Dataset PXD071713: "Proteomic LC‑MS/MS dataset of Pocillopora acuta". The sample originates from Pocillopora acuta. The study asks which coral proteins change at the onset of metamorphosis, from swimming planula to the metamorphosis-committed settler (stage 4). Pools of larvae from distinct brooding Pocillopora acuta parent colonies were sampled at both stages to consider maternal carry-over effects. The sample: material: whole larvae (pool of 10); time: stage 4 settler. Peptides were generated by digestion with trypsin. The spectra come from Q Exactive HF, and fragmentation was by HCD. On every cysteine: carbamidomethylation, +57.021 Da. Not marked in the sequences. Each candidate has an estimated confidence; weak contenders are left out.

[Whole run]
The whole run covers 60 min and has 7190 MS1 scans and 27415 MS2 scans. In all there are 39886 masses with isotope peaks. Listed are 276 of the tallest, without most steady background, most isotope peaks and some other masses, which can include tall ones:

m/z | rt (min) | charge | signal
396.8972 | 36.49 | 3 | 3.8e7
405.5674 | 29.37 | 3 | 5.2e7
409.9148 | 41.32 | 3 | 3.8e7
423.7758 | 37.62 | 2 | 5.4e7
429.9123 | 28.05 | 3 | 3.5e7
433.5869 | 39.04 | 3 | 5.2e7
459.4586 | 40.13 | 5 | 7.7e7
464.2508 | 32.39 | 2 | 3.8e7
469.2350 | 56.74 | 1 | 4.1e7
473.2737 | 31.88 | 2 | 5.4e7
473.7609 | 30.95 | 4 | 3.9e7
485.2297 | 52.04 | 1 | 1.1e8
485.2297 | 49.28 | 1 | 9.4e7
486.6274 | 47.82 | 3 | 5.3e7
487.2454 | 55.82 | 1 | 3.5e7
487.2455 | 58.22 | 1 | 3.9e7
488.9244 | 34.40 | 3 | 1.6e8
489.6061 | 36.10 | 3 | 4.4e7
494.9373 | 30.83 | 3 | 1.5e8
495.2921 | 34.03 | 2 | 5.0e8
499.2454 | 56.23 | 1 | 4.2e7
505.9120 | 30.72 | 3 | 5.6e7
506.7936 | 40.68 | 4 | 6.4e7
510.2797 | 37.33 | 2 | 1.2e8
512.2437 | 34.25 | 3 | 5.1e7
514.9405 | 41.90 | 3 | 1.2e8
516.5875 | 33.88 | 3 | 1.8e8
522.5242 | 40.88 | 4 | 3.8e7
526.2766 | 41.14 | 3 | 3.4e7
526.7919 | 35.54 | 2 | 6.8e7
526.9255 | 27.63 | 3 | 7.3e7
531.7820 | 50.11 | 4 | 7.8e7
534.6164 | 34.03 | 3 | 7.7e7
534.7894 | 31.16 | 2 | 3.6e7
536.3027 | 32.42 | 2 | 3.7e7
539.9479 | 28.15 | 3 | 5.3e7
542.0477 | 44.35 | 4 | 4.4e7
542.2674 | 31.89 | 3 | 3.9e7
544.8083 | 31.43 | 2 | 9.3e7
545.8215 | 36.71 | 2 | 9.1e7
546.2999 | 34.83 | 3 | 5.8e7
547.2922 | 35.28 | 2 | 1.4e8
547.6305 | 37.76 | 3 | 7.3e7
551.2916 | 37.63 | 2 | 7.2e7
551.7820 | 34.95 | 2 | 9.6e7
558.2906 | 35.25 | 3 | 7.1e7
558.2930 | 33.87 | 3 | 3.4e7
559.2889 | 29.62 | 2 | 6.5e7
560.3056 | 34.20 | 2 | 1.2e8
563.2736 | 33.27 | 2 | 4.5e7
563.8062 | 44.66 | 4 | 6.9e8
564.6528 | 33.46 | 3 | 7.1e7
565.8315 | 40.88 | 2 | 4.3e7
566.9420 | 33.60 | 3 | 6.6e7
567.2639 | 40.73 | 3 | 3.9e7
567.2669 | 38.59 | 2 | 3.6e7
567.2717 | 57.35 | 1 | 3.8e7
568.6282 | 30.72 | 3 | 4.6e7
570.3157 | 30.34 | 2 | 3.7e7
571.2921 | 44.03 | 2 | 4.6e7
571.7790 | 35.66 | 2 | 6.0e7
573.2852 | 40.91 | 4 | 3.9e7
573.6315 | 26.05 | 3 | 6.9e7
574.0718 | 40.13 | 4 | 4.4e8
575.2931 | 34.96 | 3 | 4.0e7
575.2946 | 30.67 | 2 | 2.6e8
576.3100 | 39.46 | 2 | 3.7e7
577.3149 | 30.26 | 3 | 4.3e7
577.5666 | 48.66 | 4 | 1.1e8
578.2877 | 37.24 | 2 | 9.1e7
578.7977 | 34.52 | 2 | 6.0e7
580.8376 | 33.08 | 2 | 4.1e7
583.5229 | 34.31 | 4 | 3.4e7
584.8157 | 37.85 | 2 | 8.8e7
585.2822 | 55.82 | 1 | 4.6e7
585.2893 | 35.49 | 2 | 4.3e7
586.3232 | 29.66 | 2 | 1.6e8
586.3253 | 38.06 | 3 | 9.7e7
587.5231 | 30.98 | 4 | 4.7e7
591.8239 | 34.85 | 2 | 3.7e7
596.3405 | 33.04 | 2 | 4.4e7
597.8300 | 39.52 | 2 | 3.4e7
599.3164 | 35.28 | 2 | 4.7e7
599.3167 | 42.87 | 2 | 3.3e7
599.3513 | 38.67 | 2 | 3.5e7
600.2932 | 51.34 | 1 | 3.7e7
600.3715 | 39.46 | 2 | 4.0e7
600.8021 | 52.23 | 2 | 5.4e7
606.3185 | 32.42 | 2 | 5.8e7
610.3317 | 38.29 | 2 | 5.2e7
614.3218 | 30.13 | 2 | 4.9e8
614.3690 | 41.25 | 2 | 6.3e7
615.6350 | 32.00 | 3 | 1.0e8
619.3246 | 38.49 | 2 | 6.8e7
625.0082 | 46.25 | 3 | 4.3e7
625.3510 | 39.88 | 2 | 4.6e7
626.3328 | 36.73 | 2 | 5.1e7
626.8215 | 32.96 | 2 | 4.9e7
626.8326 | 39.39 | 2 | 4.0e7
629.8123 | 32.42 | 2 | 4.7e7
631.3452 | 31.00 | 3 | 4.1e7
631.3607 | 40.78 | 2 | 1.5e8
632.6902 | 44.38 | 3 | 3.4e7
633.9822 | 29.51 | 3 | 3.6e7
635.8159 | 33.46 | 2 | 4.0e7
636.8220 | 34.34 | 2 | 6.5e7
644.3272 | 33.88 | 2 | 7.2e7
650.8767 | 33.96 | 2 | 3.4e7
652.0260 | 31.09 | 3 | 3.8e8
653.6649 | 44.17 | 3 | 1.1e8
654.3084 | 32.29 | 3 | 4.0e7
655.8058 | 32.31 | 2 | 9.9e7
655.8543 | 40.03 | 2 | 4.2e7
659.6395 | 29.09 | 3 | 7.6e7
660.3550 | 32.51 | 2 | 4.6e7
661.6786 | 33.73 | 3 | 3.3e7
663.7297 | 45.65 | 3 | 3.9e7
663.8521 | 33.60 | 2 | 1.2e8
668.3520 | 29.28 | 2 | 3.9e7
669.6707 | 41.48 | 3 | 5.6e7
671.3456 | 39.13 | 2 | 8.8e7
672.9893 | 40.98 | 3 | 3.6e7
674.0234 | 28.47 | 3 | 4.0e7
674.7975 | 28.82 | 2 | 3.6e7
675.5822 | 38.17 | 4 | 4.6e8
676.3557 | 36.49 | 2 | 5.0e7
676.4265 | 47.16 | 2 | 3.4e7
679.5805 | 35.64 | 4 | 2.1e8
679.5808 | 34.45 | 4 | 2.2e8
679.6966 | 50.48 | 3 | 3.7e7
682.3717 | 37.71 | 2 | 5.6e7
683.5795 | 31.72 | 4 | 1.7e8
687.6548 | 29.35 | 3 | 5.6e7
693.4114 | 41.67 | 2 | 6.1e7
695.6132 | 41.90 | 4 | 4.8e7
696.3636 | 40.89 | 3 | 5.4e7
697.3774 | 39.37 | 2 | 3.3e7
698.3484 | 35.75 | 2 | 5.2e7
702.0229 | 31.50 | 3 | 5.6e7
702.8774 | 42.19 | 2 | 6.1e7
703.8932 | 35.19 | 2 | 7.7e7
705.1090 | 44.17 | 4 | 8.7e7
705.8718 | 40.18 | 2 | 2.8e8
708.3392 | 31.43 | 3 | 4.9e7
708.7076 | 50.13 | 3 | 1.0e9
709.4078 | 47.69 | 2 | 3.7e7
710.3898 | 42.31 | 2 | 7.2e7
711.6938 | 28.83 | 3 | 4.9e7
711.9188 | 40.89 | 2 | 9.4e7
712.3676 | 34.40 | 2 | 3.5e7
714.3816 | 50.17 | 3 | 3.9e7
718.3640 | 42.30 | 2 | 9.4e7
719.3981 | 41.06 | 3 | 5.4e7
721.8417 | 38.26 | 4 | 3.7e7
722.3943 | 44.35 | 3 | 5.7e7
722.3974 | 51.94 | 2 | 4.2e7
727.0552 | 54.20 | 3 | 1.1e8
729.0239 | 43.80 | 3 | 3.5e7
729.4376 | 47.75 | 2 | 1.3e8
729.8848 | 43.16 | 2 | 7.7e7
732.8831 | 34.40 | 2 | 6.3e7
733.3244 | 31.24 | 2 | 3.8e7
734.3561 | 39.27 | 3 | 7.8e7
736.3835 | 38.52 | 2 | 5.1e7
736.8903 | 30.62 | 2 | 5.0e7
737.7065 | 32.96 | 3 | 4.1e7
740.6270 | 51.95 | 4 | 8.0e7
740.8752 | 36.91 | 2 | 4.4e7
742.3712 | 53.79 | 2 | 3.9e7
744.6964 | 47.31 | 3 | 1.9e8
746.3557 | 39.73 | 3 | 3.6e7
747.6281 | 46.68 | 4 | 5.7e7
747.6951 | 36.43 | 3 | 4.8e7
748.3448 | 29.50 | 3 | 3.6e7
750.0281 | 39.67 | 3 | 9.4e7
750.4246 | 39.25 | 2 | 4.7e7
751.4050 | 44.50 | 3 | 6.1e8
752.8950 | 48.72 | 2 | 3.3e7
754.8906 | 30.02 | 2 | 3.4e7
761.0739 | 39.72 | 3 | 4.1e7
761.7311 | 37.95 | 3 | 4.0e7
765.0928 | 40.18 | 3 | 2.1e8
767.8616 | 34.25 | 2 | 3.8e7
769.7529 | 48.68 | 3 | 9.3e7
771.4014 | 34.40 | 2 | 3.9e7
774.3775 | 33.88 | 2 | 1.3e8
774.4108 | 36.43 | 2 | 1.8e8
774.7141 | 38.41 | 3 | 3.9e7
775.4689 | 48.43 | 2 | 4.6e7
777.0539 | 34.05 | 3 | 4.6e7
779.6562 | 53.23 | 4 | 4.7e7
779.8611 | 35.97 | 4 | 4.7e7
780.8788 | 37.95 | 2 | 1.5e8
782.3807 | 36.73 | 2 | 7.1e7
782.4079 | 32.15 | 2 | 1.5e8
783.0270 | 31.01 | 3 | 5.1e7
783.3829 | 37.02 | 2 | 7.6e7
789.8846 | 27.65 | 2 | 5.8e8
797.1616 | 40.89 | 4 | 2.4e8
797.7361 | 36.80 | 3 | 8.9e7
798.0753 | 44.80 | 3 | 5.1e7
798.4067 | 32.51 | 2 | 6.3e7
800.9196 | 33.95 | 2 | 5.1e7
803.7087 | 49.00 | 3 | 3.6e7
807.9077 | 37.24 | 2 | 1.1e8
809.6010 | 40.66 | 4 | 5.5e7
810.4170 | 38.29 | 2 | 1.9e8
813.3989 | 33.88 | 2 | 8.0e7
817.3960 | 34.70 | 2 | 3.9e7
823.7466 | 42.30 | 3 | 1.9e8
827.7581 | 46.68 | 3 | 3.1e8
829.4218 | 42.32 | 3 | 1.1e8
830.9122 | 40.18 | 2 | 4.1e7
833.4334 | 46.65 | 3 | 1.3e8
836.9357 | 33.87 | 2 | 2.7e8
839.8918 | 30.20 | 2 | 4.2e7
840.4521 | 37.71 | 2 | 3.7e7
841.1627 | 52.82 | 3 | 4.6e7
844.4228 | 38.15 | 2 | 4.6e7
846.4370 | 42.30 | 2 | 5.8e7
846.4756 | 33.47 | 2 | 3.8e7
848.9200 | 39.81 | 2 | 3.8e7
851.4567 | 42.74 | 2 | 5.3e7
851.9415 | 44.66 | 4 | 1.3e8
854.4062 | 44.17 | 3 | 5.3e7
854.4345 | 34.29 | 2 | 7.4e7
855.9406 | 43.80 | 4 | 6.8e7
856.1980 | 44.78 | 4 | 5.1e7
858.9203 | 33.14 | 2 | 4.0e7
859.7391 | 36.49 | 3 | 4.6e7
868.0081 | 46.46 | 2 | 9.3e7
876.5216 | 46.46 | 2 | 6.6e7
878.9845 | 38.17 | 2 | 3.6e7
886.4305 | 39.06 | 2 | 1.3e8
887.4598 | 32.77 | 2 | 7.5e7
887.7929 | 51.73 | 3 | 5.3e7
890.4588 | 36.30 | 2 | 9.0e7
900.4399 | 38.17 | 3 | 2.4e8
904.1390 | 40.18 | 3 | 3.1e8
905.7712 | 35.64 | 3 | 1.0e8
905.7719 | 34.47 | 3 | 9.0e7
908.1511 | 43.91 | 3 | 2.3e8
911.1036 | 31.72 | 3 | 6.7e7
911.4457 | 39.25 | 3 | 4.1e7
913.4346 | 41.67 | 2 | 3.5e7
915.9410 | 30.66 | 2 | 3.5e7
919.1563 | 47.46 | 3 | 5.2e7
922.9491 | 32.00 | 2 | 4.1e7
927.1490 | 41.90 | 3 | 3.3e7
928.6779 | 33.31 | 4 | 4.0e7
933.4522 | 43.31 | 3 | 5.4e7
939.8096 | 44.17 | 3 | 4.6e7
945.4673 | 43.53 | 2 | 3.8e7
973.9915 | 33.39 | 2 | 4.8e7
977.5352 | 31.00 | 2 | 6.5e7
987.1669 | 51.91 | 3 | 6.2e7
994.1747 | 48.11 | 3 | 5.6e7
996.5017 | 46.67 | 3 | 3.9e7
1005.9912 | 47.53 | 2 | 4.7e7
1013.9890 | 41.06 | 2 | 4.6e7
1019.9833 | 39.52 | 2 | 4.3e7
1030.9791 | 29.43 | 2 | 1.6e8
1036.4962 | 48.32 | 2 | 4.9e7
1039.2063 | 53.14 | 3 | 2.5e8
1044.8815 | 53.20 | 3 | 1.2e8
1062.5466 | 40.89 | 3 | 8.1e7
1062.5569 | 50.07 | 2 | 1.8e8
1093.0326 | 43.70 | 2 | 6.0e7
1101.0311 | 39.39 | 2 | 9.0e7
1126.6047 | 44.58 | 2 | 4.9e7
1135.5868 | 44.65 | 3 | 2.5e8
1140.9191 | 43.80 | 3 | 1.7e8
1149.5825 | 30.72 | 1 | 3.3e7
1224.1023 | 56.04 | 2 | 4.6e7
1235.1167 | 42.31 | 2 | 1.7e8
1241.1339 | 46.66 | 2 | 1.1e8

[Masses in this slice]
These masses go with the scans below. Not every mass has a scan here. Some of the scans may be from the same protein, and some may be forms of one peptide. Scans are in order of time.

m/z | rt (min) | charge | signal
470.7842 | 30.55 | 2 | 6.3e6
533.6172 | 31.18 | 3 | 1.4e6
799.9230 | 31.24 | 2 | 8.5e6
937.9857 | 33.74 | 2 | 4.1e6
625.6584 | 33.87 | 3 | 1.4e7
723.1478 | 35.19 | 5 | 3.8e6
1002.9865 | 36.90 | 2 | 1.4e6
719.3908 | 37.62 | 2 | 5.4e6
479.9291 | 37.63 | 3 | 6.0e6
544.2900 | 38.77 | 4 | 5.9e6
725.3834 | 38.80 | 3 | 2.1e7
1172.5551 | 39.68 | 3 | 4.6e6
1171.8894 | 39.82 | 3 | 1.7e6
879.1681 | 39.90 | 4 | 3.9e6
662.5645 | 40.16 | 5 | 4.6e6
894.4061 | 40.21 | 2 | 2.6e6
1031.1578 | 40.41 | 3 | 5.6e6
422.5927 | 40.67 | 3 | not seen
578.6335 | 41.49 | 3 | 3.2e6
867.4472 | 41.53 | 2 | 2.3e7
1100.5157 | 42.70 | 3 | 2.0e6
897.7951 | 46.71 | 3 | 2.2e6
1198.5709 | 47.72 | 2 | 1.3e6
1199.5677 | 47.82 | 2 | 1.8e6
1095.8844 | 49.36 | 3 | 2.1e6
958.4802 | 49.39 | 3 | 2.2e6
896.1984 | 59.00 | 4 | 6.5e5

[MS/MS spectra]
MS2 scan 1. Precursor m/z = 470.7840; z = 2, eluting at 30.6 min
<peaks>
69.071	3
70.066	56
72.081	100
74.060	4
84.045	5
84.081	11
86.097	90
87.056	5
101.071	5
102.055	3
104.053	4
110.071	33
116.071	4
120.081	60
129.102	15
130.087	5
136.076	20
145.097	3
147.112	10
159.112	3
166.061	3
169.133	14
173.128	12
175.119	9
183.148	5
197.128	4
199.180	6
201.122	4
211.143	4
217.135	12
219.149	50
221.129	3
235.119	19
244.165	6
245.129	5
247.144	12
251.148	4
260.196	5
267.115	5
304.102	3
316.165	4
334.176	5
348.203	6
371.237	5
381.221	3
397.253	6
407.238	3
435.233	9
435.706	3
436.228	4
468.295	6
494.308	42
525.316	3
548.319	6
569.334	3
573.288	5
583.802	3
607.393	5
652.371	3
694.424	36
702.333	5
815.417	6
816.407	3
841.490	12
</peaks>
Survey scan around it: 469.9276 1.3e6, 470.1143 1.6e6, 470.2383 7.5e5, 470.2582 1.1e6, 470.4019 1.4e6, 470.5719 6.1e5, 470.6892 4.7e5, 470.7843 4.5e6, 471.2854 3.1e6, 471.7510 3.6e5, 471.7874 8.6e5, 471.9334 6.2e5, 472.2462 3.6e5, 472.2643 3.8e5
Annotation:
- 70.066: Imm-P
- 72.081: Imm-V
- 84.081: Imm-K-NH3
- 86.097: Imm-L/I
- 110.071: Imm-H
- 120.081: Imm-F
- 129.102: y1-H2O
- 130.087: y1-NH3
- 147.112: y1
- 173.128: internal SL-CO
- 183.148: internal LP-CO
- 201.122: internal SL
- 211.143: internal LP
- 219.149: a2
- 235.119: internal PH
- 247.144: b2
- 251.148: internal HL
- 260.196: y2
- 316.165: b3-H2O
- 334.176: b3
- 348.203: internal LPH
- 397.253: y3
- 435.233: internal SLPH
- 494.308: y4
- 607.393: y5
- 694.424: y6
- 841.490: y7
Assignment: VFSLPHLK
Confidence: 99%
Protein: Uncharacterized protein (pdam_00010055, A0A3M6TT20, Pocillopora damicornis)

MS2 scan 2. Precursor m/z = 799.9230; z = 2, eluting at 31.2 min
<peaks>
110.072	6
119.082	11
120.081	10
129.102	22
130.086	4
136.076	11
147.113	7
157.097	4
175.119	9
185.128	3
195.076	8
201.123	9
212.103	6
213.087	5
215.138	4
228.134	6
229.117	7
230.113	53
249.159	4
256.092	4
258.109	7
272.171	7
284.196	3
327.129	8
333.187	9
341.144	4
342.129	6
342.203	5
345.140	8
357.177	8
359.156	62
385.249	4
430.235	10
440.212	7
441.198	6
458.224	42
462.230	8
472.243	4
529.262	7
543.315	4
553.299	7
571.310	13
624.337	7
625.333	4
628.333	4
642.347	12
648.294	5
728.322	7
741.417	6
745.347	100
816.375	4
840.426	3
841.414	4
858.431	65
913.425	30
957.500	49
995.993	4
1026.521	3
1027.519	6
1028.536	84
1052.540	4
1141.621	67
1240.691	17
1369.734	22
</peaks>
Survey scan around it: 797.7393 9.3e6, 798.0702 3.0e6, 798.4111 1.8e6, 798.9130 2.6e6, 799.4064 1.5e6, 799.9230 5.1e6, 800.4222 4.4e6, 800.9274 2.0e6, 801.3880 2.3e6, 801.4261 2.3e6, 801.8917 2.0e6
Annotation:
- 175.119: y1
- 185.128: internal IA
- 201.123: internal EV-CO
- 212.103: b2-H2O
- 213.087: b2-NH3
- 229.117: internal EV
- 230.113: b2
- 258.109: internal QE
- 284.196: internal VIA
- 333.187: y3
- 341.144: b3-H2O
- 342.129: b3-NH3
- 342.203: internal EVI
- 357.177: internal QEV
- 359.156: b3
- 440.212: b4-H2O
- 441.198: b4-NH3
- 458.224: b4
- 462.230: y4
- 543.315: a5
- 553.299: b5-H2O
- 571.310: b5
- 624.337: b6-H2O
- 642.347: b6
- 648.294: y6
- 728.322: y7-NH3
- 741.417: b7
- 745.347: y7
- 840.426: y8-H2O
- 858.431: y8
- 957.500: y9
- 1028.536: y10
- 1141.621: y11
- 1240.691: y12
- 1369.734: y13
Assignment: TQEVIAVLPGEEGTR
Confidence: 99%
Protein: Uncharacterized protein (pdam_00010055, A0A3M6TT20, Pocillopora damicornis)

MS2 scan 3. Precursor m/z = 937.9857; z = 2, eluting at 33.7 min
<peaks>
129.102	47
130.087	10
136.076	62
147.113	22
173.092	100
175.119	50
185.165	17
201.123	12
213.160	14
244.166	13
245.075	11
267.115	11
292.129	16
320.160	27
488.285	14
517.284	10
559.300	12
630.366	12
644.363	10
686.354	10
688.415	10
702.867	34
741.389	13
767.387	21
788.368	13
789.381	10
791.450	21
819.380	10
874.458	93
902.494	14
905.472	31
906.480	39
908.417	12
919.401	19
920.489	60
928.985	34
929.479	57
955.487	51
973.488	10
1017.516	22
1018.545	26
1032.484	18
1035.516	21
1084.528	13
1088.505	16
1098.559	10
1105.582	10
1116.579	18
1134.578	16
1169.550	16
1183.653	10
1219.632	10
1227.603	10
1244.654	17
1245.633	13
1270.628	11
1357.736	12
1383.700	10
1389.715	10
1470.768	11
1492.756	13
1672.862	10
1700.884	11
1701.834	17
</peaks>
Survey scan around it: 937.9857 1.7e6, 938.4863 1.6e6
Annotation:
- 175.119: y1
- 185.165: a2
- 213.160: b2
- 702.867: y12²⁺
- 741.389: b6
- 767.387: y13²⁺
- 791.450: y7
- 920.489: y8
- 928.985: precursor-H2O²⁺
- 929.479: precursor-NH3²⁺
- 955.487: b8
- 1017.516: y9-H2O
- 1035.516: y9
- 1084.528: b9
- 1116.579: y10-H2O
- 1134.578: y10
- 1270.628: b11
- 1383.700: b12
Assignment: LVEENRVDESVLSMVR
Confidence: 99%
Protein: Uncharacterized protein (pdam_00010055, A0A3M6TT20, Pocillopora damicornis)

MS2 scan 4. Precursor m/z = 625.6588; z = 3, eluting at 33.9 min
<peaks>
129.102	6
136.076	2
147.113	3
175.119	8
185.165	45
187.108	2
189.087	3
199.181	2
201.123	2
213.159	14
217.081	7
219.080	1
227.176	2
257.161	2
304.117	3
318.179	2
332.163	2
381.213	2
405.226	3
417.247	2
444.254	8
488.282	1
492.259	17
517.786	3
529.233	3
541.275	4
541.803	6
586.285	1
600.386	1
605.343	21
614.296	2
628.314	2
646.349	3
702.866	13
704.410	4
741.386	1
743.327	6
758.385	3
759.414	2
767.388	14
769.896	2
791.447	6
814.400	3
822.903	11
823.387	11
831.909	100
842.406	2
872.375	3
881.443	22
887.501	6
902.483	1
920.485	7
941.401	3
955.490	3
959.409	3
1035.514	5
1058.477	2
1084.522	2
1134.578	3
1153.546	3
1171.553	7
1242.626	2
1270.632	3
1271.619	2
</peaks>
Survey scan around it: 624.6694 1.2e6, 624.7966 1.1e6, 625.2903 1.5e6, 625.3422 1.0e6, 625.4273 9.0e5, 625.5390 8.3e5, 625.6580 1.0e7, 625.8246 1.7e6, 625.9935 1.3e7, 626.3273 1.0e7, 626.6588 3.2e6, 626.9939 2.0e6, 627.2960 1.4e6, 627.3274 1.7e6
The same neutral mass as scan 3, at another charge and at about the same time. The peaks in common include scan 3's b11, y1, y7, y8, y9, y10, y12²⁺ and y13²⁺.
Annotation:
- 175.119: y1
- 185.165: a2
- 187.108: internal SV
- 189.087: internal ES-CO
- 201.123: internal LS
- 213.159: b2
- 217.081: internal ES
- 219.080: internal SM
- 257.161: y2-NH3
- 332.163: internal LSM
- 405.226: y3
- 492.259: y4
- 529.233: internal EENR
- 586.285: b10²⁺
- 605.343: y5
- 702.866: y12²⁺
- 704.410: y6
- 741.386: b6
- 758.385: y13-H2O²⁺
- 767.388: y13²⁺
- 791.447: y7
- 822.903: y14-H2O²⁺
- 823.387: y14-NH3²⁺
- 831.909: y14²⁺
- 842.406: b15-NH3²⁺
- 881.443: y15²⁺
- 902.483: y8-H2O
- 920.485: y8
- 955.490: b8
- 1035.514: y9
- 1084.522: b9
- 1134.578: y10
- 1153.546: b10-H2O
- 1171.553: b10
- 1242.626: a11
- 1270.632: b11
Assignment: LVEENRVDESVLSMVR
Confidence: 99%
Protein: Uncharacterized protein (pdam_00010055, A0A3M6TT20, Pocillopora damicornis)

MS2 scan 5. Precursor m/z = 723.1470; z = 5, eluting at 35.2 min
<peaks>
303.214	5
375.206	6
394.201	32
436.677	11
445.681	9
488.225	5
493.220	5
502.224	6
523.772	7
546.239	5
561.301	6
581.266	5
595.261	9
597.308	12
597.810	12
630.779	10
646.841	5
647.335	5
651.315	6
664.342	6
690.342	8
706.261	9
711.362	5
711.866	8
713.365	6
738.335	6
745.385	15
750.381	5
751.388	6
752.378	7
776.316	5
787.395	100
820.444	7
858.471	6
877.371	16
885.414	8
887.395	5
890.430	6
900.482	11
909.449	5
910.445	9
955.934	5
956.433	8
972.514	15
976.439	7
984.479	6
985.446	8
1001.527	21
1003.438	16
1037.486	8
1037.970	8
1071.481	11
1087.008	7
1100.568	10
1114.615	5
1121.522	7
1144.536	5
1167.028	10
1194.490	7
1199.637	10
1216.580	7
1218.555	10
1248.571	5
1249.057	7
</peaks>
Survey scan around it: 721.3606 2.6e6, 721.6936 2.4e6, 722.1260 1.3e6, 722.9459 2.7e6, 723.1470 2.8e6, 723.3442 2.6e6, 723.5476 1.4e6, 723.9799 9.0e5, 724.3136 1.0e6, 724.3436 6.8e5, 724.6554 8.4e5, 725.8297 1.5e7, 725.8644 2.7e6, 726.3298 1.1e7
Annotation:
- 303.214: y2
- 394.201: y6²⁺
- 436.677: b8-H2O²⁺
- 445.681: b8²⁺
- 493.220: b9-H2O²⁺
- 502.224: b9²⁺
- 546.239: b5
- 561.301: y4
- 595.261: b10²⁺
- 630.779: b11²⁺
- 690.342: y5
- 706.261: b6
- 787.395: y6
- 900.482: y7
- 955.934: b18²⁺
- 956.433: b18²⁺ isotope
- 985.446: b9-H2O
- 1001.527: y8
- 1003.438: b9
- 1037.486: b19²⁺
- 1087.008: b20²⁺
- 1114.615: y9
- 1167.028: b21²⁺
- 1248.571: b22²⁺
Assignment: DGVHHCPSLWAGTNAGHIYVCYLTIPEEEKR selected as M+2
Confidence: 95%
Protein: Uncharacterized protein (pdam_00010055, A0A3M6TT20, Pocillopora damicornis)

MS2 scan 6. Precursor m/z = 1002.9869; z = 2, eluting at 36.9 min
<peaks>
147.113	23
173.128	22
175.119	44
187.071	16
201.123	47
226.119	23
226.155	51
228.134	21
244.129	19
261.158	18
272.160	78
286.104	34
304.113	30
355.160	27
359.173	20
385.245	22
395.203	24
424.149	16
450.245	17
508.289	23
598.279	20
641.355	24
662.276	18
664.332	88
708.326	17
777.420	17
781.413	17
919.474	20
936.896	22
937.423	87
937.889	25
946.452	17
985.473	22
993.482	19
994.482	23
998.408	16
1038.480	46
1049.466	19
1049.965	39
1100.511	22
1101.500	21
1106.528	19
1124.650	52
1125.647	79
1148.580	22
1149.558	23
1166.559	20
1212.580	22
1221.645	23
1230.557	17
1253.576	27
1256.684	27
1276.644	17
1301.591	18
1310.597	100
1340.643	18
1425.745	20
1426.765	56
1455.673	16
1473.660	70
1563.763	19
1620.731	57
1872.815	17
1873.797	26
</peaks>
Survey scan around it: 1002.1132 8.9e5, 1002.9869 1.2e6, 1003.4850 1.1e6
Annotation:
- 173.128: a2
- 175.119: y1
- 201.123: b2
- 272.160: b3
- 385.245: b4
- 450.245: y4
- 708.326: y6
- 994.482: precursor-NH3²⁺
- 1038.480: y10
- 1253.576: y12
- 1310.597: y13
- 1473.660: y14
- 1620.731: y15
Assignment: SLAIFYGSQTGTAEEFAGR
Confidence: 99%
Protein: NADPH--hemoprotein reductase (pdam_00016919, A0A3M6UKN7, Pocillopora damicornis)

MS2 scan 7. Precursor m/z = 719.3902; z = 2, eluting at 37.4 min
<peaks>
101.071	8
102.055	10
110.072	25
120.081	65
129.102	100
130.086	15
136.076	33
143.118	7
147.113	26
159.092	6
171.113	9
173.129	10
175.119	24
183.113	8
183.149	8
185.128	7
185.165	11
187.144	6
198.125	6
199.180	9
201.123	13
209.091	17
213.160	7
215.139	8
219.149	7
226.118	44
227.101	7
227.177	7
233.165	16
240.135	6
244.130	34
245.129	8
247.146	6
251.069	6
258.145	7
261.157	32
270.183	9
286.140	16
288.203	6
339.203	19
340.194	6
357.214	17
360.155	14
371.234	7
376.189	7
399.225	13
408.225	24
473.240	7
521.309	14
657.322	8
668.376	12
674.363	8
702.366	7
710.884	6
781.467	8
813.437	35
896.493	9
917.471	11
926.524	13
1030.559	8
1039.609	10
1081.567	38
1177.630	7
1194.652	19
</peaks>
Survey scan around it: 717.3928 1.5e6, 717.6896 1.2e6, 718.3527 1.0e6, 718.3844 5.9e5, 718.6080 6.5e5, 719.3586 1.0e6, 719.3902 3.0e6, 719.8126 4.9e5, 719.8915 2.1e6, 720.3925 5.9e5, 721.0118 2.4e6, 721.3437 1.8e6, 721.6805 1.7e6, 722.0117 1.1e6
Annotation:
- 101.071: Imm-Q
- 120.081: Imm-F
- 129.102: y1-H2O
- 130.086: y1-NH3
- 143.118: internal LG-CO
- 147.113: y1
- 171.113: internal LG
- 226.118: b2-H2O
- 227.101: b2-NH3
- 244.130: b2
- 261.157: y2
- 339.203: b3-H2O
- 357.214: b3
- 376.189: internal DLF
- 408.225: y3
- 521.309: y4
- 657.322: b6
- 668.376: y5
- 710.884: precursor-NH3²⁺
- 781.467: y6
- 896.493: y7
- 917.471: b8
- 1030.559: b9
- 1081.567: y9
- 1177.630: b10
- 1194.652: y10
Assignment: DKLGQDLFLFNK
Confidence: 99%
Protein: Uncharacterized protein (pdam_00010055, A0A3M6TT20, Pocillopora damicornis)

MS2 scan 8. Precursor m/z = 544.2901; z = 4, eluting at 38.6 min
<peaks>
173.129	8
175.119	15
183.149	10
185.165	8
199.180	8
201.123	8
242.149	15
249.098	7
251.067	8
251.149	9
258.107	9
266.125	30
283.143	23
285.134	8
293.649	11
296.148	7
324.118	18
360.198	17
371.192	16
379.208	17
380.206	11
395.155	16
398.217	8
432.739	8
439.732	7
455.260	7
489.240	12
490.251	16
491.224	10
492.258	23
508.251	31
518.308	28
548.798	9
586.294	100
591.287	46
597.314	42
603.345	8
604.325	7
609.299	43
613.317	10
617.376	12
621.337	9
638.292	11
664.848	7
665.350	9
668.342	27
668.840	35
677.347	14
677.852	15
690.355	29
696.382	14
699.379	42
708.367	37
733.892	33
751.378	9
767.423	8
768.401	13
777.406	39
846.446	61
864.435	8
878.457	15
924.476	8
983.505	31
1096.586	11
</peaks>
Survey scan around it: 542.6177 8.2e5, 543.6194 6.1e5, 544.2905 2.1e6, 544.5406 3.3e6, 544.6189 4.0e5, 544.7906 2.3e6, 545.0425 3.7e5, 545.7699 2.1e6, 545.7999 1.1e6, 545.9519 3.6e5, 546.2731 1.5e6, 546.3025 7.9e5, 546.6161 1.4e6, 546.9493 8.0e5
Annotation:
- 173.129: internal TV-CO
- 175.119: y1
- 201.123: internal TV
- 242.149: internal QL
- 249.098: b2-NH3
- 251.149: internal LH
- 258.107: internal QE
- 266.125: b2
- 285.134: y5-NH3²⁺
- 293.649: y5²⁺
- 296.148: b5-H2O²⁺
- 360.198: y3
- 371.192: internal QLE
- 379.208: b3
- 398.217: internal LHF
- 489.240: y4
- 491.224: b4-NH3
- 492.258: y8²⁺
- 508.251: b4
- 548.798: y9²⁺
- 586.294: y5
- 591.287: b5-H2O
- 609.299: b5
- 613.317: y10²⁺
- 664.848: b11²⁺
- 665.350: b11²⁺ isotope
- 668.342: y11-H2O²⁺
- 668.840: y11-NH3²⁺
- 677.347: y11²⁺
- 677.852: y11²⁺ isotope
- 690.355: b6-H2O
- 699.379: y6
- 708.367: b6
- 733.892: y12²⁺
- 846.446: y7
- 983.505: y8
- 1096.586: y9
Assignment: HQLETVIQELHFLPEQGR
Confidence: 99%
Protein: Uncharacterized protein (pdam_00010055, A0A3M6TT20, Pocillopora damicornis)

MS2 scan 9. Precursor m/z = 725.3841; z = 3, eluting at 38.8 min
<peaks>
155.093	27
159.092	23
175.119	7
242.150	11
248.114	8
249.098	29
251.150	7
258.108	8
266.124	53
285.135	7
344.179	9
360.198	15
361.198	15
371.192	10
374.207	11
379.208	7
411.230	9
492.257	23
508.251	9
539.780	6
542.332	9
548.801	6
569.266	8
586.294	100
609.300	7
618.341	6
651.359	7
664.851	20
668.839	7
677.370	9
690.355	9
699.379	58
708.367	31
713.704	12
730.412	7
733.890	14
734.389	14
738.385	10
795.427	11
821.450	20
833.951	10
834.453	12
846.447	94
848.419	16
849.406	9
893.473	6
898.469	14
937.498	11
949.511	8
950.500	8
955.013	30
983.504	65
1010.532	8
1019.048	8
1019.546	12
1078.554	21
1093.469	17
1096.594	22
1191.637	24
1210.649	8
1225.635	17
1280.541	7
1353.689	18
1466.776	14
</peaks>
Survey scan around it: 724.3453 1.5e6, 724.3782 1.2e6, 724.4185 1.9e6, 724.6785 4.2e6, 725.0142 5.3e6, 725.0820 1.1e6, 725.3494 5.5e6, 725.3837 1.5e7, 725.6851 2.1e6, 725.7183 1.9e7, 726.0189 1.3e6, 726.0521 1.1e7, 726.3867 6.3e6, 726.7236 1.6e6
Same neutral mass as scan 8, at another charge and at about the same time. Shared peaks include scan 8's y5, y6, y7, y8, y8²⁺, y9, y9²⁺ and y12²⁺.
Annotation:
- 175.119: y1
- 242.150: internal QL
- 248.114: b2-H2O
- 249.098: b2-NH3
- 251.150: internal LH
- 258.108: internal QE
- 266.124: b2
- 285.135: y5-NH3²⁺
- 360.198: y3
- 361.198: b3-H2O
- 371.192: internal QLE
- 379.208: b3
- 411.230: b7²⁺
- 492.257: y8²⁺
- 508.251: b4
- 539.780: b9²⁺
- 548.801: y9²⁺
- 569.266: y5-NH3
- 586.294: y5
- 609.300: b5
- 664.851: b11²⁺
- 668.839: y11-NH3²⁺
- 690.355: b6-H2O
- 699.379: y6
- 708.367: b6
- 733.890: y12²⁺
- 734.389: y12²⁺ isotope
- 738.385: b12²⁺
- 821.450: b7
- 833.951: y14²⁺
- 834.453: b14-H2O²⁺
- 846.447: y7
- 898.469: y15²⁺
- 949.511: b8
- 955.013: y16²⁺
- 983.504: y8
- 1010.532: y17-NH3²⁺
- 1019.048: y17²⁺
- 1019.546: y17²⁺ isotope
- 1078.554: b9
- 1096.594: y9
- 1191.637: b10
- 1225.635: y10
- 1353.689: y11
- 1466.776: y12
Assignment: HQLETVIQELHFLPEQGR
Confidence: 99%
Protein: Uncharacterized protein (pdam_00010055, A0A3M6TT20, Pocillopora damicornis)

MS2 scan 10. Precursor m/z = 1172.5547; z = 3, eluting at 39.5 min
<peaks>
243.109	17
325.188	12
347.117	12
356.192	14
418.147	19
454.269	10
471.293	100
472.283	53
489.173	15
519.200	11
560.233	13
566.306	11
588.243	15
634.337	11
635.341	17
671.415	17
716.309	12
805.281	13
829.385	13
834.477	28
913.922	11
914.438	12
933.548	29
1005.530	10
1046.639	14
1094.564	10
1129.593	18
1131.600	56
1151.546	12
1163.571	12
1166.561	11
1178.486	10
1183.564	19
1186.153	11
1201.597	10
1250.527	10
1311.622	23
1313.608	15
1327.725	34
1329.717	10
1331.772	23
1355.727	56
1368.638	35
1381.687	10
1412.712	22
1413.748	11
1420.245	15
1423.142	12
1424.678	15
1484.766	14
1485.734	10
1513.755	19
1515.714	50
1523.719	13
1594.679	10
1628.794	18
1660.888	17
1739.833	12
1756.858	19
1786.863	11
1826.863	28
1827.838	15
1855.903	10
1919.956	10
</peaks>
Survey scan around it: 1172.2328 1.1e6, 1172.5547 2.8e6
Annotation:
- 325.188: internal IPN
- 454.269: y4-NH3
- 471.293: y4
- 560.233: b5
- 671.415: y6
- 834.477: y7
- 933.548: y8
- 1046.639: y9
- 1250.527: b11
- 1331.772: y12
- 1594.679: b14
- 1660.888: y15
- 1919.956: y17
Assignment: SKNDDSGM[Oxidation]VYHCLACVSNQGDLIVYSIPNLK selected as M+2
Confidence: 50%
Not ruled out: SKNDDSGM[Oxidation]VYHCLACVSN[Deamidated]QGDLIVYSIPNLK selected as M+1 [30%]; SKNDDSGM[Oxidation]VYHCLACVSNQ[Deamidated]GDLIVYSIPNLK selected as M+1 [5%]
Protein: Uncharacterized protein (pdam_00010055, A0A3M6TT20, Pocillopora damicornis)

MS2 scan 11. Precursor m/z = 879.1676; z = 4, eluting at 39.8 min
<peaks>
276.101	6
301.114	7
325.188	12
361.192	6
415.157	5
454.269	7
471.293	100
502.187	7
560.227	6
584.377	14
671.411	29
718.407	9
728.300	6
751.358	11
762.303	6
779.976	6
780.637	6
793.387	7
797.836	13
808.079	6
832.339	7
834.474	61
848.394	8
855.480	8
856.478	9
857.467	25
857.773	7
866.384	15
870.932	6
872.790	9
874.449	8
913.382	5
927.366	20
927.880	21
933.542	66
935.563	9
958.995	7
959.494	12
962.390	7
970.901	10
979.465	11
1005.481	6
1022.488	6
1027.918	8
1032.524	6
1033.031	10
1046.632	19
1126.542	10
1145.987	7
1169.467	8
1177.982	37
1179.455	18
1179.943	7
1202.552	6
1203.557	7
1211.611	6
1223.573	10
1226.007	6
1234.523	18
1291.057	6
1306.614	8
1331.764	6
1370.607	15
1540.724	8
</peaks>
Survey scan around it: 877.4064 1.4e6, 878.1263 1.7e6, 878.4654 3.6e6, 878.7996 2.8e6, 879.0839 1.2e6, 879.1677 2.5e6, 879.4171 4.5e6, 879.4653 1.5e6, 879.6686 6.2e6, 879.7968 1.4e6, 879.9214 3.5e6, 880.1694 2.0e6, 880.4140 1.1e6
Annotation:
- 301.114: internal QGD
- 325.188: internal IPN
- 415.157: internal NQGD
- 454.269: y4-NH3
- 471.293: y4
- 560.227: b5
- 584.377: y5
- 671.411: y6
- 728.300: b19³⁺
- 762.303: b13²⁺
- 797.836: b14²⁺
- 834.474: y7
- 927.366: b16²⁺
- 933.542: y8
- 962.390: b17-NH3²⁺
- 970.901: b17²⁺
- 1027.918: b18²⁺
- 1046.632: y9
- 1169.467: b21-NH3²⁺
- 1177.982: b21²⁺
- 1226.007: b22-NH3²⁺
- 1234.523: b22²⁺
- 1291.057: b23²⁺
- 1331.764: y12
Assignment: SKNDDSGM[Oxidation]VYHCLACVSNQGDLIVYSIPNLK
Confidence: 90%
Protein: Uncharacterized protein (pdam_00010055, A0A3M6TT20, Pocillopora damicornis)

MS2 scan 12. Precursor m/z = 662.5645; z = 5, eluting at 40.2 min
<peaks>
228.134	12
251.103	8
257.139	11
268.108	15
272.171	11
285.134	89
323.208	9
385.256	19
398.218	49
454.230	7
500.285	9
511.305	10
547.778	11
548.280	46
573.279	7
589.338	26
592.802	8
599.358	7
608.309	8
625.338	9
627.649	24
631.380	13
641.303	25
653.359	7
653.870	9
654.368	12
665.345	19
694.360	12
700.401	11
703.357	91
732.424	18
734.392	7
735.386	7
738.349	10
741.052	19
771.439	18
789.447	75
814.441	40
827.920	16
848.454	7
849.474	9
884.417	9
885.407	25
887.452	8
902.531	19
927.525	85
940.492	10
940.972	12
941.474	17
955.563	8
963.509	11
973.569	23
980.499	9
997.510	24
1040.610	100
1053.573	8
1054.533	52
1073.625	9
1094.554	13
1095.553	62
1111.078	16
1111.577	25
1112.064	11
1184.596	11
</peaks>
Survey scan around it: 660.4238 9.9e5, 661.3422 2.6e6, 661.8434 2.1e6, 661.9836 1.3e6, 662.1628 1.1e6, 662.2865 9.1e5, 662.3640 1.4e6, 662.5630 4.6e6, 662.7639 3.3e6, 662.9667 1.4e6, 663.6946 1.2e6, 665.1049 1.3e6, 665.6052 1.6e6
Annotation:
- 323.208: internal PPK
- 454.230: internal PELN
- 627.649: b18³⁺
- 631.380: y6
- 641.303: b6
- 665.345: b19³⁺
- 703.357: b20³⁺
- 732.424: y7
- 741.052: b21³⁺
- 771.439: y8-H2O
- 789.447: y8
- 827.920: b16²⁺
- 902.531: y9
- 940.972: b18²⁺
- 941.474: b18²⁺ isotope
- 955.563: y10-H2O
- 963.509: b9
- 973.569: y10
- 997.510: b19²⁺
- 1054.533: b20²⁺
- 1111.078: b21²⁺
- 1111.577: b21²⁺ isotope
Assignment: AVEHGFPPKPSAIAHDPELNLLAIGTSNGLLK selected as M+2
Confidence: 90%
Protein: Uncharacterized protein (pdam_00010055, A0A3M6TT20, Pocillopora damicornis)

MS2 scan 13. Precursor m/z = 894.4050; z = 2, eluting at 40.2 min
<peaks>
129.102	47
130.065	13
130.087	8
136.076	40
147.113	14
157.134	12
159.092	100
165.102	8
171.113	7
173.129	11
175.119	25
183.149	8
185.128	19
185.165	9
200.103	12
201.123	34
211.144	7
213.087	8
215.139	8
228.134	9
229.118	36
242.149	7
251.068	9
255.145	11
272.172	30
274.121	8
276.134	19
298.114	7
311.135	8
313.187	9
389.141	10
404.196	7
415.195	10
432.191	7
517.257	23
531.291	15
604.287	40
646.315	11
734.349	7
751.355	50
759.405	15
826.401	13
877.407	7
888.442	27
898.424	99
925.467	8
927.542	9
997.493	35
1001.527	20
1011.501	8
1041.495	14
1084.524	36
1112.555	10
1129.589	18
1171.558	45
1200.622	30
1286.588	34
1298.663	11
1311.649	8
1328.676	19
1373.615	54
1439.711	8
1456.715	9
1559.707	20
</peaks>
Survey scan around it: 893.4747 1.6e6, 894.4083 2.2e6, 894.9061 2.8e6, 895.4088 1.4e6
Annotation:
- 159.092: Imm-W
- 175.119: y1
- 201.123: a2
- 229.118: b2
- 255.145: y2-NH3
- 272.172: y2
- 274.121: internal WS
- 415.195: b3
- 517.257: y5
- 604.287: y6
- 751.355: y7
- 898.424: y8
- 997.493: y9
- 1084.524: y10
- 1171.558: y11
- 1286.588: y12
- 1373.615: y13
- 1559.707: y14
Assignment: VEWSDSSVFFSGGMPR
Confidence: 99%
Protein: Uncharacterized protein (pdam_00010055, A0A3M6TT20, Pocillopora damicornis)

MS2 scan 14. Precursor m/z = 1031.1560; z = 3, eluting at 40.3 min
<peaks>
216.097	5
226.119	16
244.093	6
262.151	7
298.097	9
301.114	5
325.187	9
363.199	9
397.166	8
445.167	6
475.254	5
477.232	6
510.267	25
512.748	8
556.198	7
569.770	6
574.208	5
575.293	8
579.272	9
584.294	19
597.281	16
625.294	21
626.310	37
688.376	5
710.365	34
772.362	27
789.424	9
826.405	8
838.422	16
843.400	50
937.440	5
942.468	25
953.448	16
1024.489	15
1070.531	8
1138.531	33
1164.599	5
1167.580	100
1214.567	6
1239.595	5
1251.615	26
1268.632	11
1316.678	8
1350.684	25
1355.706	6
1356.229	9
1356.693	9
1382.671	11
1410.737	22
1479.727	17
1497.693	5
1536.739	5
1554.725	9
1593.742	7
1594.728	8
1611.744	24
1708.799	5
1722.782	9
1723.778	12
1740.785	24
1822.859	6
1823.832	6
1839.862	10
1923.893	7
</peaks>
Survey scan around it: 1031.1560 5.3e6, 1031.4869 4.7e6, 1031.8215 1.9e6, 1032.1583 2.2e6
Annotation:
- 216.097: internal NT
- 226.119: internal PQ
- 244.093: internal QD
- 262.151: y2
- 298.097: b2
- 301.114: internal DAN
- 325.187: internal PQV
- 363.199: y3
- 397.166: b3
- 477.232: b8²⁺
- 510.267: y4
- 512.748: b9²⁺
- 569.770: b10²⁺
- 575.293: y10-H2O²⁺
- 579.272: b5-H2O
- 584.294: y10²⁺
- 597.281: b5
- 625.294: y5
- 626.310: b11²⁺
- 710.365: b6
- 772.362: y6
- 838.422: b7
- 843.400: y7
- 942.468: y8
- 953.448: b8
- 1024.489: b9
- 1070.531: y9
- 1138.531: b10
- 1167.580: y10
- 1251.615: b11
- 1268.632: y11
- 1350.684: b12
- 1382.671: y12
- 1479.727: b13
- 1497.693: y13
- 1536.739: b14
- 1554.725: y14
- 1611.744: y15
- 1708.799: b16
- 1722.782: y16-H2O
- 1723.778: y16-H2O isotope
- 1740.785: y16
- 1839.862: y17
- 1923.893: b18
Assignment: HCVSLIQDANLVEGGDNTPQVAFDFTSR selected as M+1
Confidence: 99%
Protein: Uncharacterized protein (pdam_00010055, A0A3M6TT20, Pocillopora damicornis)

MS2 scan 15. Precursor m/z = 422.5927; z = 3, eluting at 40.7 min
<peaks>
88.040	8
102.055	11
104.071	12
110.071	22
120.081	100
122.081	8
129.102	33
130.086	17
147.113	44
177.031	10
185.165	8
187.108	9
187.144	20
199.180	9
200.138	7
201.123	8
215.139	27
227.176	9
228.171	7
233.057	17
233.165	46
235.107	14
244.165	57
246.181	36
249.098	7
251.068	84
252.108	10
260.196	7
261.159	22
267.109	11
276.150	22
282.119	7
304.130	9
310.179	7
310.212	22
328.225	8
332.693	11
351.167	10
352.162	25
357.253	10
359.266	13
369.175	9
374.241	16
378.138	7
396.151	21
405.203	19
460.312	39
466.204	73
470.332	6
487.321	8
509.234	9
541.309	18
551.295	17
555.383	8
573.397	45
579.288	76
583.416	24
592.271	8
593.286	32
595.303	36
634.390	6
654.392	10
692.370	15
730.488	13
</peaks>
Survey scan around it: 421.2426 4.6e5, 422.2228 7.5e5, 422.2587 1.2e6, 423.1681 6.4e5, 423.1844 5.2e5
Annotation:
- 88.040: a1
- 110.071: Imm-H
- 129.102: y1-H2O
- 130.086: y1-NH3
- 147.113: y1
- 187.108: a2
- 228.171: y2-H2O
- 246.181: y2
- 310.212: internal LLT-H2O
- 328.225: internal LLT
- 352.162: b3
- 359.266: y3
- 460.312: y4
- 466.204: b4
- 551.295: a5
- 555.383: y5-H2O
- 573.397: y5
- 579.288: b5
- 692.370: b6
Assignment: DVHNILLTIVK selected as M+1
Confidence: 99%
Protein: NADPH--hemoprotein reductase (pdam_00016919, A0A3M6UKN7, Pocillopora damicornis)

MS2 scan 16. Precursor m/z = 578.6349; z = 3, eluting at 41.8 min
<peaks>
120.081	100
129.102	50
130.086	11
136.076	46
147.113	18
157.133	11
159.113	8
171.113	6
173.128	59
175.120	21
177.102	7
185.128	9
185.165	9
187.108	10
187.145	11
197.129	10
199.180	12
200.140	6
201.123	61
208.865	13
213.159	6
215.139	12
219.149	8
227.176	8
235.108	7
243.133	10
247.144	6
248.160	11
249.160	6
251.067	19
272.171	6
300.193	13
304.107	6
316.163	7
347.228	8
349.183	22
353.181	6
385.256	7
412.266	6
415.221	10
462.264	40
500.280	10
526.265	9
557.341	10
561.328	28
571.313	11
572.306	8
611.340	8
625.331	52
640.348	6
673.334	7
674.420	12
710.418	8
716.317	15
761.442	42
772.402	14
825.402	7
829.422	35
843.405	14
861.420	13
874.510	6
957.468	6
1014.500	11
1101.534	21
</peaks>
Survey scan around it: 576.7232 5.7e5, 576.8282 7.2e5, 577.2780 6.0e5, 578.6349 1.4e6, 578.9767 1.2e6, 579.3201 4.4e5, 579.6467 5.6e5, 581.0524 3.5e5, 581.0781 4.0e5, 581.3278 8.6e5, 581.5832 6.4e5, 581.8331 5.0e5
Annotation:
- 120.081: Imm-F
- 136.076: Imm-Y
- 159.113: internal SV-CO
- 173.128: a2
- 175.120: y1
- 185.165: internal LV-CO
- 187.108: internal SV
- 201.123: b2
- 213.159: internal LV
- 219.149: internal VF-CO
- 235.108: internal FS
- 247.144: internal VF
- 300.193: b3
- 349.183: y3
- 415.221: y7²⁺
- 462.264: y4
- 625.331: y5
- 772.402: y6
- 829.422: y7
- 957.468: y8
- 1014.500: y9
- 1101.534: y10
Assignment: SLVFSVSGQGFYLSSR
Confidence: 99%
Protein: Uncharacterized protein (pdam_00010055, A0A3M6TT20, Pocillopora damicornis)
Likely interfering peptide: KYSFFSTLSIVDVTK, charge 3, m/z 578.98; its peaks: y1 147.113, y2 248.160, y3 347.228, b4 526.265, y5 561.328, b5 673.334, y7 761.442, b7 861.420

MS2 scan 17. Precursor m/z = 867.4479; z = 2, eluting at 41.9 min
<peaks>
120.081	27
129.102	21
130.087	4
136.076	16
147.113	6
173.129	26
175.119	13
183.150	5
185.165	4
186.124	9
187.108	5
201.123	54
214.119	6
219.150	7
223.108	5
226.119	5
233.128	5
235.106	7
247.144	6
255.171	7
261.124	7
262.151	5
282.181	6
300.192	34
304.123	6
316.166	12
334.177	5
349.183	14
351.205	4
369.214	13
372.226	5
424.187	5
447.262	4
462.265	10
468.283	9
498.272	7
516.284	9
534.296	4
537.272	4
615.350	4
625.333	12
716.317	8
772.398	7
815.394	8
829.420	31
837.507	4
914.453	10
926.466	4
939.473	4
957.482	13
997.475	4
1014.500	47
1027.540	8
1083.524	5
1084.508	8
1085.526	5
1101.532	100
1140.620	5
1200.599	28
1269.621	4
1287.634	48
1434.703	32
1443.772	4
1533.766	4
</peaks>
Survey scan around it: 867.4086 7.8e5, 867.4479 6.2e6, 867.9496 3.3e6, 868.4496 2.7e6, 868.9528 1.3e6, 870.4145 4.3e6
Same neutral mass as scan 16, at another charge and at about the same time. Recurring here: scan 16's y3, y4, y5, y6, y7, y8, y9 and y10.
Annotation:
- 120.081: Imm-F
- 136.076: Imm-Y
- 173.129: a2
- 175.119: y1
- 187.108: internal SV
- 201.123: b2
- 219.150: internal VF-CO
- 235.106: internal FS
- 247.144: internal VF
- 262.151: y2
- 282.181: b3-H2O
- 300.192: b3
- 316.166: internal VFS-H2O
- 334.177: internal VFS
- 349.183: y3
- 447.262: b4
- 462.265: y4
- 516.284: b5-H2O
- 534.296: b5
- 615.350: b6-H2O
- 625.333: y5
- 772.398: y6
- 829.420: y7
- 939.473: y8-H2O
- 957.482: y8
- 997.475: y9-NH3
- 1014.500: y9
- 1083.524: y10-H2O
- 1084.508: y10-NH3
- 1101.532: y10
- 1200.599: y11
- 1269.621: y12-H2O
- 1287.634: y12
- 1434.703: y13
- 1533.766: y14
Assignment: SLVFSVSGQGFYLSSR
Confidence: 99%
Protein: Uncharacterized protein (pdam_00010055, A0A3M6TT20, Pocillopora damicornis)

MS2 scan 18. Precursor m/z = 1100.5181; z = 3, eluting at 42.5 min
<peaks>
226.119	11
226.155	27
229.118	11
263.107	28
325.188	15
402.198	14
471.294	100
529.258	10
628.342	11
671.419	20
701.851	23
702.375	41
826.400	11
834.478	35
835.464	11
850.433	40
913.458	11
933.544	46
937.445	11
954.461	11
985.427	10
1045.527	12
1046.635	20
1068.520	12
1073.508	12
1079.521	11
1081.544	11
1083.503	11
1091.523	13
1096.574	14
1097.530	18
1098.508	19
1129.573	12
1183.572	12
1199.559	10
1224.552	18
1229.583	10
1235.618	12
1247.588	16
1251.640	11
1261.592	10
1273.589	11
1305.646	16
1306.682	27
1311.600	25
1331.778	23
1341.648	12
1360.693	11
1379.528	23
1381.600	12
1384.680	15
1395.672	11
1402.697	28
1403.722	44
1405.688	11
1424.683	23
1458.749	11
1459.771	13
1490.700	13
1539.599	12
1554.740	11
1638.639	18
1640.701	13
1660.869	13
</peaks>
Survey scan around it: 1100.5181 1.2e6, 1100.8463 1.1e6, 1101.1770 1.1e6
Annotation:
- 325.188: internal IPN
- 471.294: y4
- 671.419: y6
- 834.478: y7
- 933.544: y8
- 1046.635: y9
- 1331.778: y12
- 1379.528: b12
- 1405.688: y24²⁺
- 1638.639: b14
- 1660.869: y15
Assignment: NDDSGM[Oxidation]VYHCLACVSNQGDLIVYSIPNLK selected as M+1
Confidence: 85%
Not ruled out: anything else [15%]
Protein: Uncharacterized protein (pdam_00010055, A0A3M6TT20, Pocillopora damicornis)

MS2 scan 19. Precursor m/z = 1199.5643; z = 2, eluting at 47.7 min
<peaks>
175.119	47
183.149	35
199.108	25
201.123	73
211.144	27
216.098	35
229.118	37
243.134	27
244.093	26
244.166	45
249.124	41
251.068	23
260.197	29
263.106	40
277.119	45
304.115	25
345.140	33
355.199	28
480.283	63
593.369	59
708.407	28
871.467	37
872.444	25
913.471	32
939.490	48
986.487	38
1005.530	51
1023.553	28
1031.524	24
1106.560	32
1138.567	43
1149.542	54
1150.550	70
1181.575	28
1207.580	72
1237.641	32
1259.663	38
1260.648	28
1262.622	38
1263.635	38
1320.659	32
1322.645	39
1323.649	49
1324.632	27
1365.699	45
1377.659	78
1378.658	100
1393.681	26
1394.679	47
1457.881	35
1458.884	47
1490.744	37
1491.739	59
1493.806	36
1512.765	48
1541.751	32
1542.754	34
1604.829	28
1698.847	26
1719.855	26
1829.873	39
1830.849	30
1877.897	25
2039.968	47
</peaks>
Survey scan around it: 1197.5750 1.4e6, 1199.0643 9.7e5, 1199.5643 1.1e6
Annotation:
- 249.124: a2
- 260.197: y2
- 277.119: b2
- 480.283: y4
- 593.369: y5
- 871.467: y7
- 986.487: y8
- 1149.542: y9
- 1150.550: y9 isotope
- 1262.622: y10
- 1263.635: y10 isotope
- 1377.659: y11
- 1378.658: y11 isotope
- 1490.744: y12
- 1491.739: y12 isotope
Assignment: FEQDGTDLIDIYDYDIGYIK selected as M+2
Confidence: 98%
Protein: PLAT domain-containing protein (PMEA_00012347, A0AAU9WU88, Pocillopora meandrina)

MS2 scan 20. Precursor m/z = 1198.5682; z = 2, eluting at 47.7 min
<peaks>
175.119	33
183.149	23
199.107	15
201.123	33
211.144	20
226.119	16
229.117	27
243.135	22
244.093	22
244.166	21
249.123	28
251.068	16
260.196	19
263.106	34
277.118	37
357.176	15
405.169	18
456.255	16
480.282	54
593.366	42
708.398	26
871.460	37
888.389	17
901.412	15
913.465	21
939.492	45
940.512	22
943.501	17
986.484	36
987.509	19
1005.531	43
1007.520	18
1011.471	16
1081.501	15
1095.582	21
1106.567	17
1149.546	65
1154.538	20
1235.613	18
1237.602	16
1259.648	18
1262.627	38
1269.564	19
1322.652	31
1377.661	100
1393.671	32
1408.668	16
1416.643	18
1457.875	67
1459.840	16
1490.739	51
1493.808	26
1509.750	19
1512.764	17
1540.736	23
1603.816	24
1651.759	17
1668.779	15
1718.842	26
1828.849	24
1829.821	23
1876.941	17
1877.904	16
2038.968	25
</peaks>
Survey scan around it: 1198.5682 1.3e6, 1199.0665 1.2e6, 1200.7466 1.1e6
Annotation:
- 249.123: a2
- 260.196: y2
- 277.118: b2
- 405.169: b3
- 480.282: y4
- 593.366: y5
- 708.398: y6
- 871.460: y7
- 888.389: b8-H2O
- 986.484: y8
- 1149.546: y9
- 1262.627: y10
- 1377.661: y11
- 1490.739: y12
- 1603.816: y13
- 1718.842: y14
- 1876.941: y16
Assignment: FEQDGTDLIDIYDYDIGYIK
Confidence: 90%
Protein: PLAT domain-containing protein (PMEA_00012347, A0AAU9WU88, Pocillopora meandrina)

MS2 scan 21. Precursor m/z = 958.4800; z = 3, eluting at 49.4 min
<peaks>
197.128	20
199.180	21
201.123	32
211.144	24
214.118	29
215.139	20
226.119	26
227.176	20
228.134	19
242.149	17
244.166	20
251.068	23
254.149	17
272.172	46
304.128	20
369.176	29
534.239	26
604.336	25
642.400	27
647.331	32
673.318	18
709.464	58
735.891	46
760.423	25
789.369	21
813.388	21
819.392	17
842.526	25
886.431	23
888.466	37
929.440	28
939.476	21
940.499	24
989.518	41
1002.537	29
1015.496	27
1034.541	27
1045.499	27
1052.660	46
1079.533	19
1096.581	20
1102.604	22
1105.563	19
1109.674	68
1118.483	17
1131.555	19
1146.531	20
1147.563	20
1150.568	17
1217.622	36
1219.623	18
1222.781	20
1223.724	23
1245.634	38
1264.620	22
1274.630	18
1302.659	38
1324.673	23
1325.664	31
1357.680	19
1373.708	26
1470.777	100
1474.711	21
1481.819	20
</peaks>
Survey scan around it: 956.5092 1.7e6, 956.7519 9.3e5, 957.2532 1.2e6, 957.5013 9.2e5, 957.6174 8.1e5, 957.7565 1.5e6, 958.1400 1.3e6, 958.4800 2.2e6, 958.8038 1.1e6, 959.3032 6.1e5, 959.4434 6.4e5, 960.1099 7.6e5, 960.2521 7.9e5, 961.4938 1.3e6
Annotation: no assignments
Assignment: no confident match

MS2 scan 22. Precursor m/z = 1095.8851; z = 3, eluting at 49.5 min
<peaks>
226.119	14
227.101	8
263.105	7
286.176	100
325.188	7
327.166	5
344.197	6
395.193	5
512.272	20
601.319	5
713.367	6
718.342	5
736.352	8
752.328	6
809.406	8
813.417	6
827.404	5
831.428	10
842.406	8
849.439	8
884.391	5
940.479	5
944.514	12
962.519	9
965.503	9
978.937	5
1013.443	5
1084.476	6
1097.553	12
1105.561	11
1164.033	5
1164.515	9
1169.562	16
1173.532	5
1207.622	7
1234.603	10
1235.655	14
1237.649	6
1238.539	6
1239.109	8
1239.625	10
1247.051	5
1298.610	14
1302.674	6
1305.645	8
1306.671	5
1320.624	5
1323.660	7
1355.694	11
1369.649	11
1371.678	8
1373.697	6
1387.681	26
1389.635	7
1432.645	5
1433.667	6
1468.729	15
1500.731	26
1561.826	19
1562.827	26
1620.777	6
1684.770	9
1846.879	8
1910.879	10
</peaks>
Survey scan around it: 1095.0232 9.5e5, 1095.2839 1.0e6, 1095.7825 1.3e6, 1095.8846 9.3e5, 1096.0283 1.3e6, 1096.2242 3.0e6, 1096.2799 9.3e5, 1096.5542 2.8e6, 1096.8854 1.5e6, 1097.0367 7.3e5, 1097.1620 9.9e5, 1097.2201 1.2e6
Annotation:
- 227.101: internal EP
- 286.176: y3
- 344.197: b3-H2O
- 395.193: internal PAEP
- 512.272: y5
- 718.342: b7-H2O
- 736.352: b7
- 809.406: y8
- 831.428: b8-H2O
- 849.439: b8
- 944.514: b9-H2O
- 962.519: b9
- 965.503: y9
- 1105.561: y11-CH4SO
- 1169.562: y11
- 1234.603: y12-CH4SO
- 1239.109: b22²⁺
- 1298.610: y12
- 1302.674: b12
- 1305.645: y13-CH4SO
- 1369.649: y13
- 1387.681: b25²⁺
- 1500.731: b27²⁺
Assignment: FTLSATDLLKPDCVLELAEGM[Oxidation]RPAEPEPAV
Confidence: 90%
Protein: Uncharacterized protein (pdam_00010055, A0A3M6TT20, Pocillopora damicornis)

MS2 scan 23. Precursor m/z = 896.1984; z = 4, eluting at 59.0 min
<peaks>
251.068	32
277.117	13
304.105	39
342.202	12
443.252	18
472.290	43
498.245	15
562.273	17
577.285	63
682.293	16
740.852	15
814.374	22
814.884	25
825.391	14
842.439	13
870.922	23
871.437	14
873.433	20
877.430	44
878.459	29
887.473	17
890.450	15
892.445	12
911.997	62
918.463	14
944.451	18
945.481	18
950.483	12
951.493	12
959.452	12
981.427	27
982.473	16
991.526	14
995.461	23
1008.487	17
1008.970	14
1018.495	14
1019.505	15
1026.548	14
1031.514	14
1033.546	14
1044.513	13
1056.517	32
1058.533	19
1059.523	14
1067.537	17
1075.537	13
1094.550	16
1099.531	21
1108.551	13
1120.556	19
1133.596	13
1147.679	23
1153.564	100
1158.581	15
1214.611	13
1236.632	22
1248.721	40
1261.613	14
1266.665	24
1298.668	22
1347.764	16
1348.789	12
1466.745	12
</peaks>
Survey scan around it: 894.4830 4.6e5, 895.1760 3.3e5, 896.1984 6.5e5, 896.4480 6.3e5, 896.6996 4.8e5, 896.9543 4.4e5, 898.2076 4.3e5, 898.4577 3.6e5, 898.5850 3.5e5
Annotation: no assignments
Assignment: unidentified

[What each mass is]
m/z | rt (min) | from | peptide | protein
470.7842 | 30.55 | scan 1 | VFSLPHLK | Uncharacterized protein (A0A3M6TT20)
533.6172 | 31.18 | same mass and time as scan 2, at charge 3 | TQEVIAVLPGEEGTR | Uncharacterized protein (A0A3M6TT20)
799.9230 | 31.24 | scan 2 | TQEVIAVLPGEEGTR | Uncharacterized protein (A0A3M6TT20)
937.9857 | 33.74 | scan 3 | LVEENRVDESVLSMVR | Uncharacterized protein (A0A3M6TT20)
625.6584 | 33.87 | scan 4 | LVEENRVDESVLSMVR | Uncharacterized protein (A0A3M6TT20)
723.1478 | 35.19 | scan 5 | DGVHHCPSLWAGTNAGHIYVCYLTIPEEEKR selected as M+2 | Uncharacterized protein (A0A3M6TT20)
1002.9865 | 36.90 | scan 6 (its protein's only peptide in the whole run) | SLAIFYGSQTGTAEEFAGR | NADPH--hemoprotein reductase (A0A3M6UKN7) (rests on one peptide)
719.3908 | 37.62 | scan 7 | DKLGQDLFLFNK | Uncharacterized protein (A0A3M6TT20)
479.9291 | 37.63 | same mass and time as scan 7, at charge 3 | DKLGQDLFLFNK | Uncharacterized protein (A0A3M6TT20)
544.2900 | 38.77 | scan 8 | HQLETVIQELHFLPEQGR | Uncharacterized protein (A0A3M6TT20)
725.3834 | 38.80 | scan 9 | HQLETVIQELHFLPEQGR | Uncharacterized protein (A0A3M6TT20)
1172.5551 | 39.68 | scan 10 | SKNDDSGM[Oxidation]VYHCLACVSNQGDLIVYSIPNLK selected as M+2 (uncertain) | Uncharacterized protein (A0A3M6TT20)
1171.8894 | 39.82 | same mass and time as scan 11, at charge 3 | SKNDDSGM[Oxidation]VYHCLACVSNQGDLIVYSIPNLK | Uncharacterized protein (A0A3M6TT20)
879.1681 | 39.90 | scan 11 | SKNDDSGM[Oxidation]VYHCLACVSNQGDLIVYSIPNLK | Uncharacterized protein (A0A3M6TT20)
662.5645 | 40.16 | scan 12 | AVEHGFPPKPSAIAHDPELNLLAIGTSNGLLK selected as M+2 | Uncharacterized protein (A0A3M6TT20)
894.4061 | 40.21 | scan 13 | VEWSDSSVFFSGGMPR | Uncharacterized protein (A0A3M6TT20)
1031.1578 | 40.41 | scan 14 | HCVSLIQDANLVEGGDNTPQVAFDFTSR selected as M+1 | Uncharacterized protein (A0A3M6TT20)
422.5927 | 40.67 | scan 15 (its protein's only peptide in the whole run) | DVHNILLTIVK selected as M+1 | NADPH--hemoprotein reductase (A0A3M6UKN7) (rests on one peptide)
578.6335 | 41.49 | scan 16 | SLVFSVSGQGFYLSSR | Uncharacterized protein (A0A3M6TT20)
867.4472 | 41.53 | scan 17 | SLVFSVSGQGFYLSSR | Uncharacterized protein (A0A3M6TT20)
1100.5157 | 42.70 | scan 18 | NDDSGM[Oxidation]VYHCLACVSNQGDLIVYSIPNLK selected as M+1 | Uncharacterized protein (A0A3M6TT20)
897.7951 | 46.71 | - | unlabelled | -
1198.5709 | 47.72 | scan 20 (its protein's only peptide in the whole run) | FEQDGTDLIDIYDYDIGYIK | PLAT domain-containing protein (A0AAU9WU88) (rests on one peptide)
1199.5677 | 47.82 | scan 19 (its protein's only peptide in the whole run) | FEQDGTDLIDIYDYDIGYIK selected as M+2 | PLAT domain-containing protein (A0AAU9WU88) (rests on one peptide)
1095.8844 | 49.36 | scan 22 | FTLSATDLLKPDCVLELAEGM[Oxidation]RPAEPEPAV | Uncharacterized protein (A0A3M6TT20)
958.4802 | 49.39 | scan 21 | unlabelled | -
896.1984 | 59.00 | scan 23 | unlabelled | -

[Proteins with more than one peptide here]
- Scans 1, 2, 3, 4, 5, 7, 8, 9, 10, 11, 12, 13, 14, 16, 17, 18 and 22: 13 peptides of Uncharacterized protein (pdam_00010055, A0A3M6TT20, Pocillopora damicornis). These scans cover residues 18-61, 74-91, 286-301, 308-335, 694-709, 720-750, 814-821, 846-876, 894-909, 915-944 and 1042-1056 of its 1207 residues.
- Scans 6 and 15: 2 peptides of NADPH--hemoprotein reductase (pdam_00016919, A0A3M6UKN7, Pocillopora damicornis). These scans cover residues 86-104 and 567-577 of its 606 residues.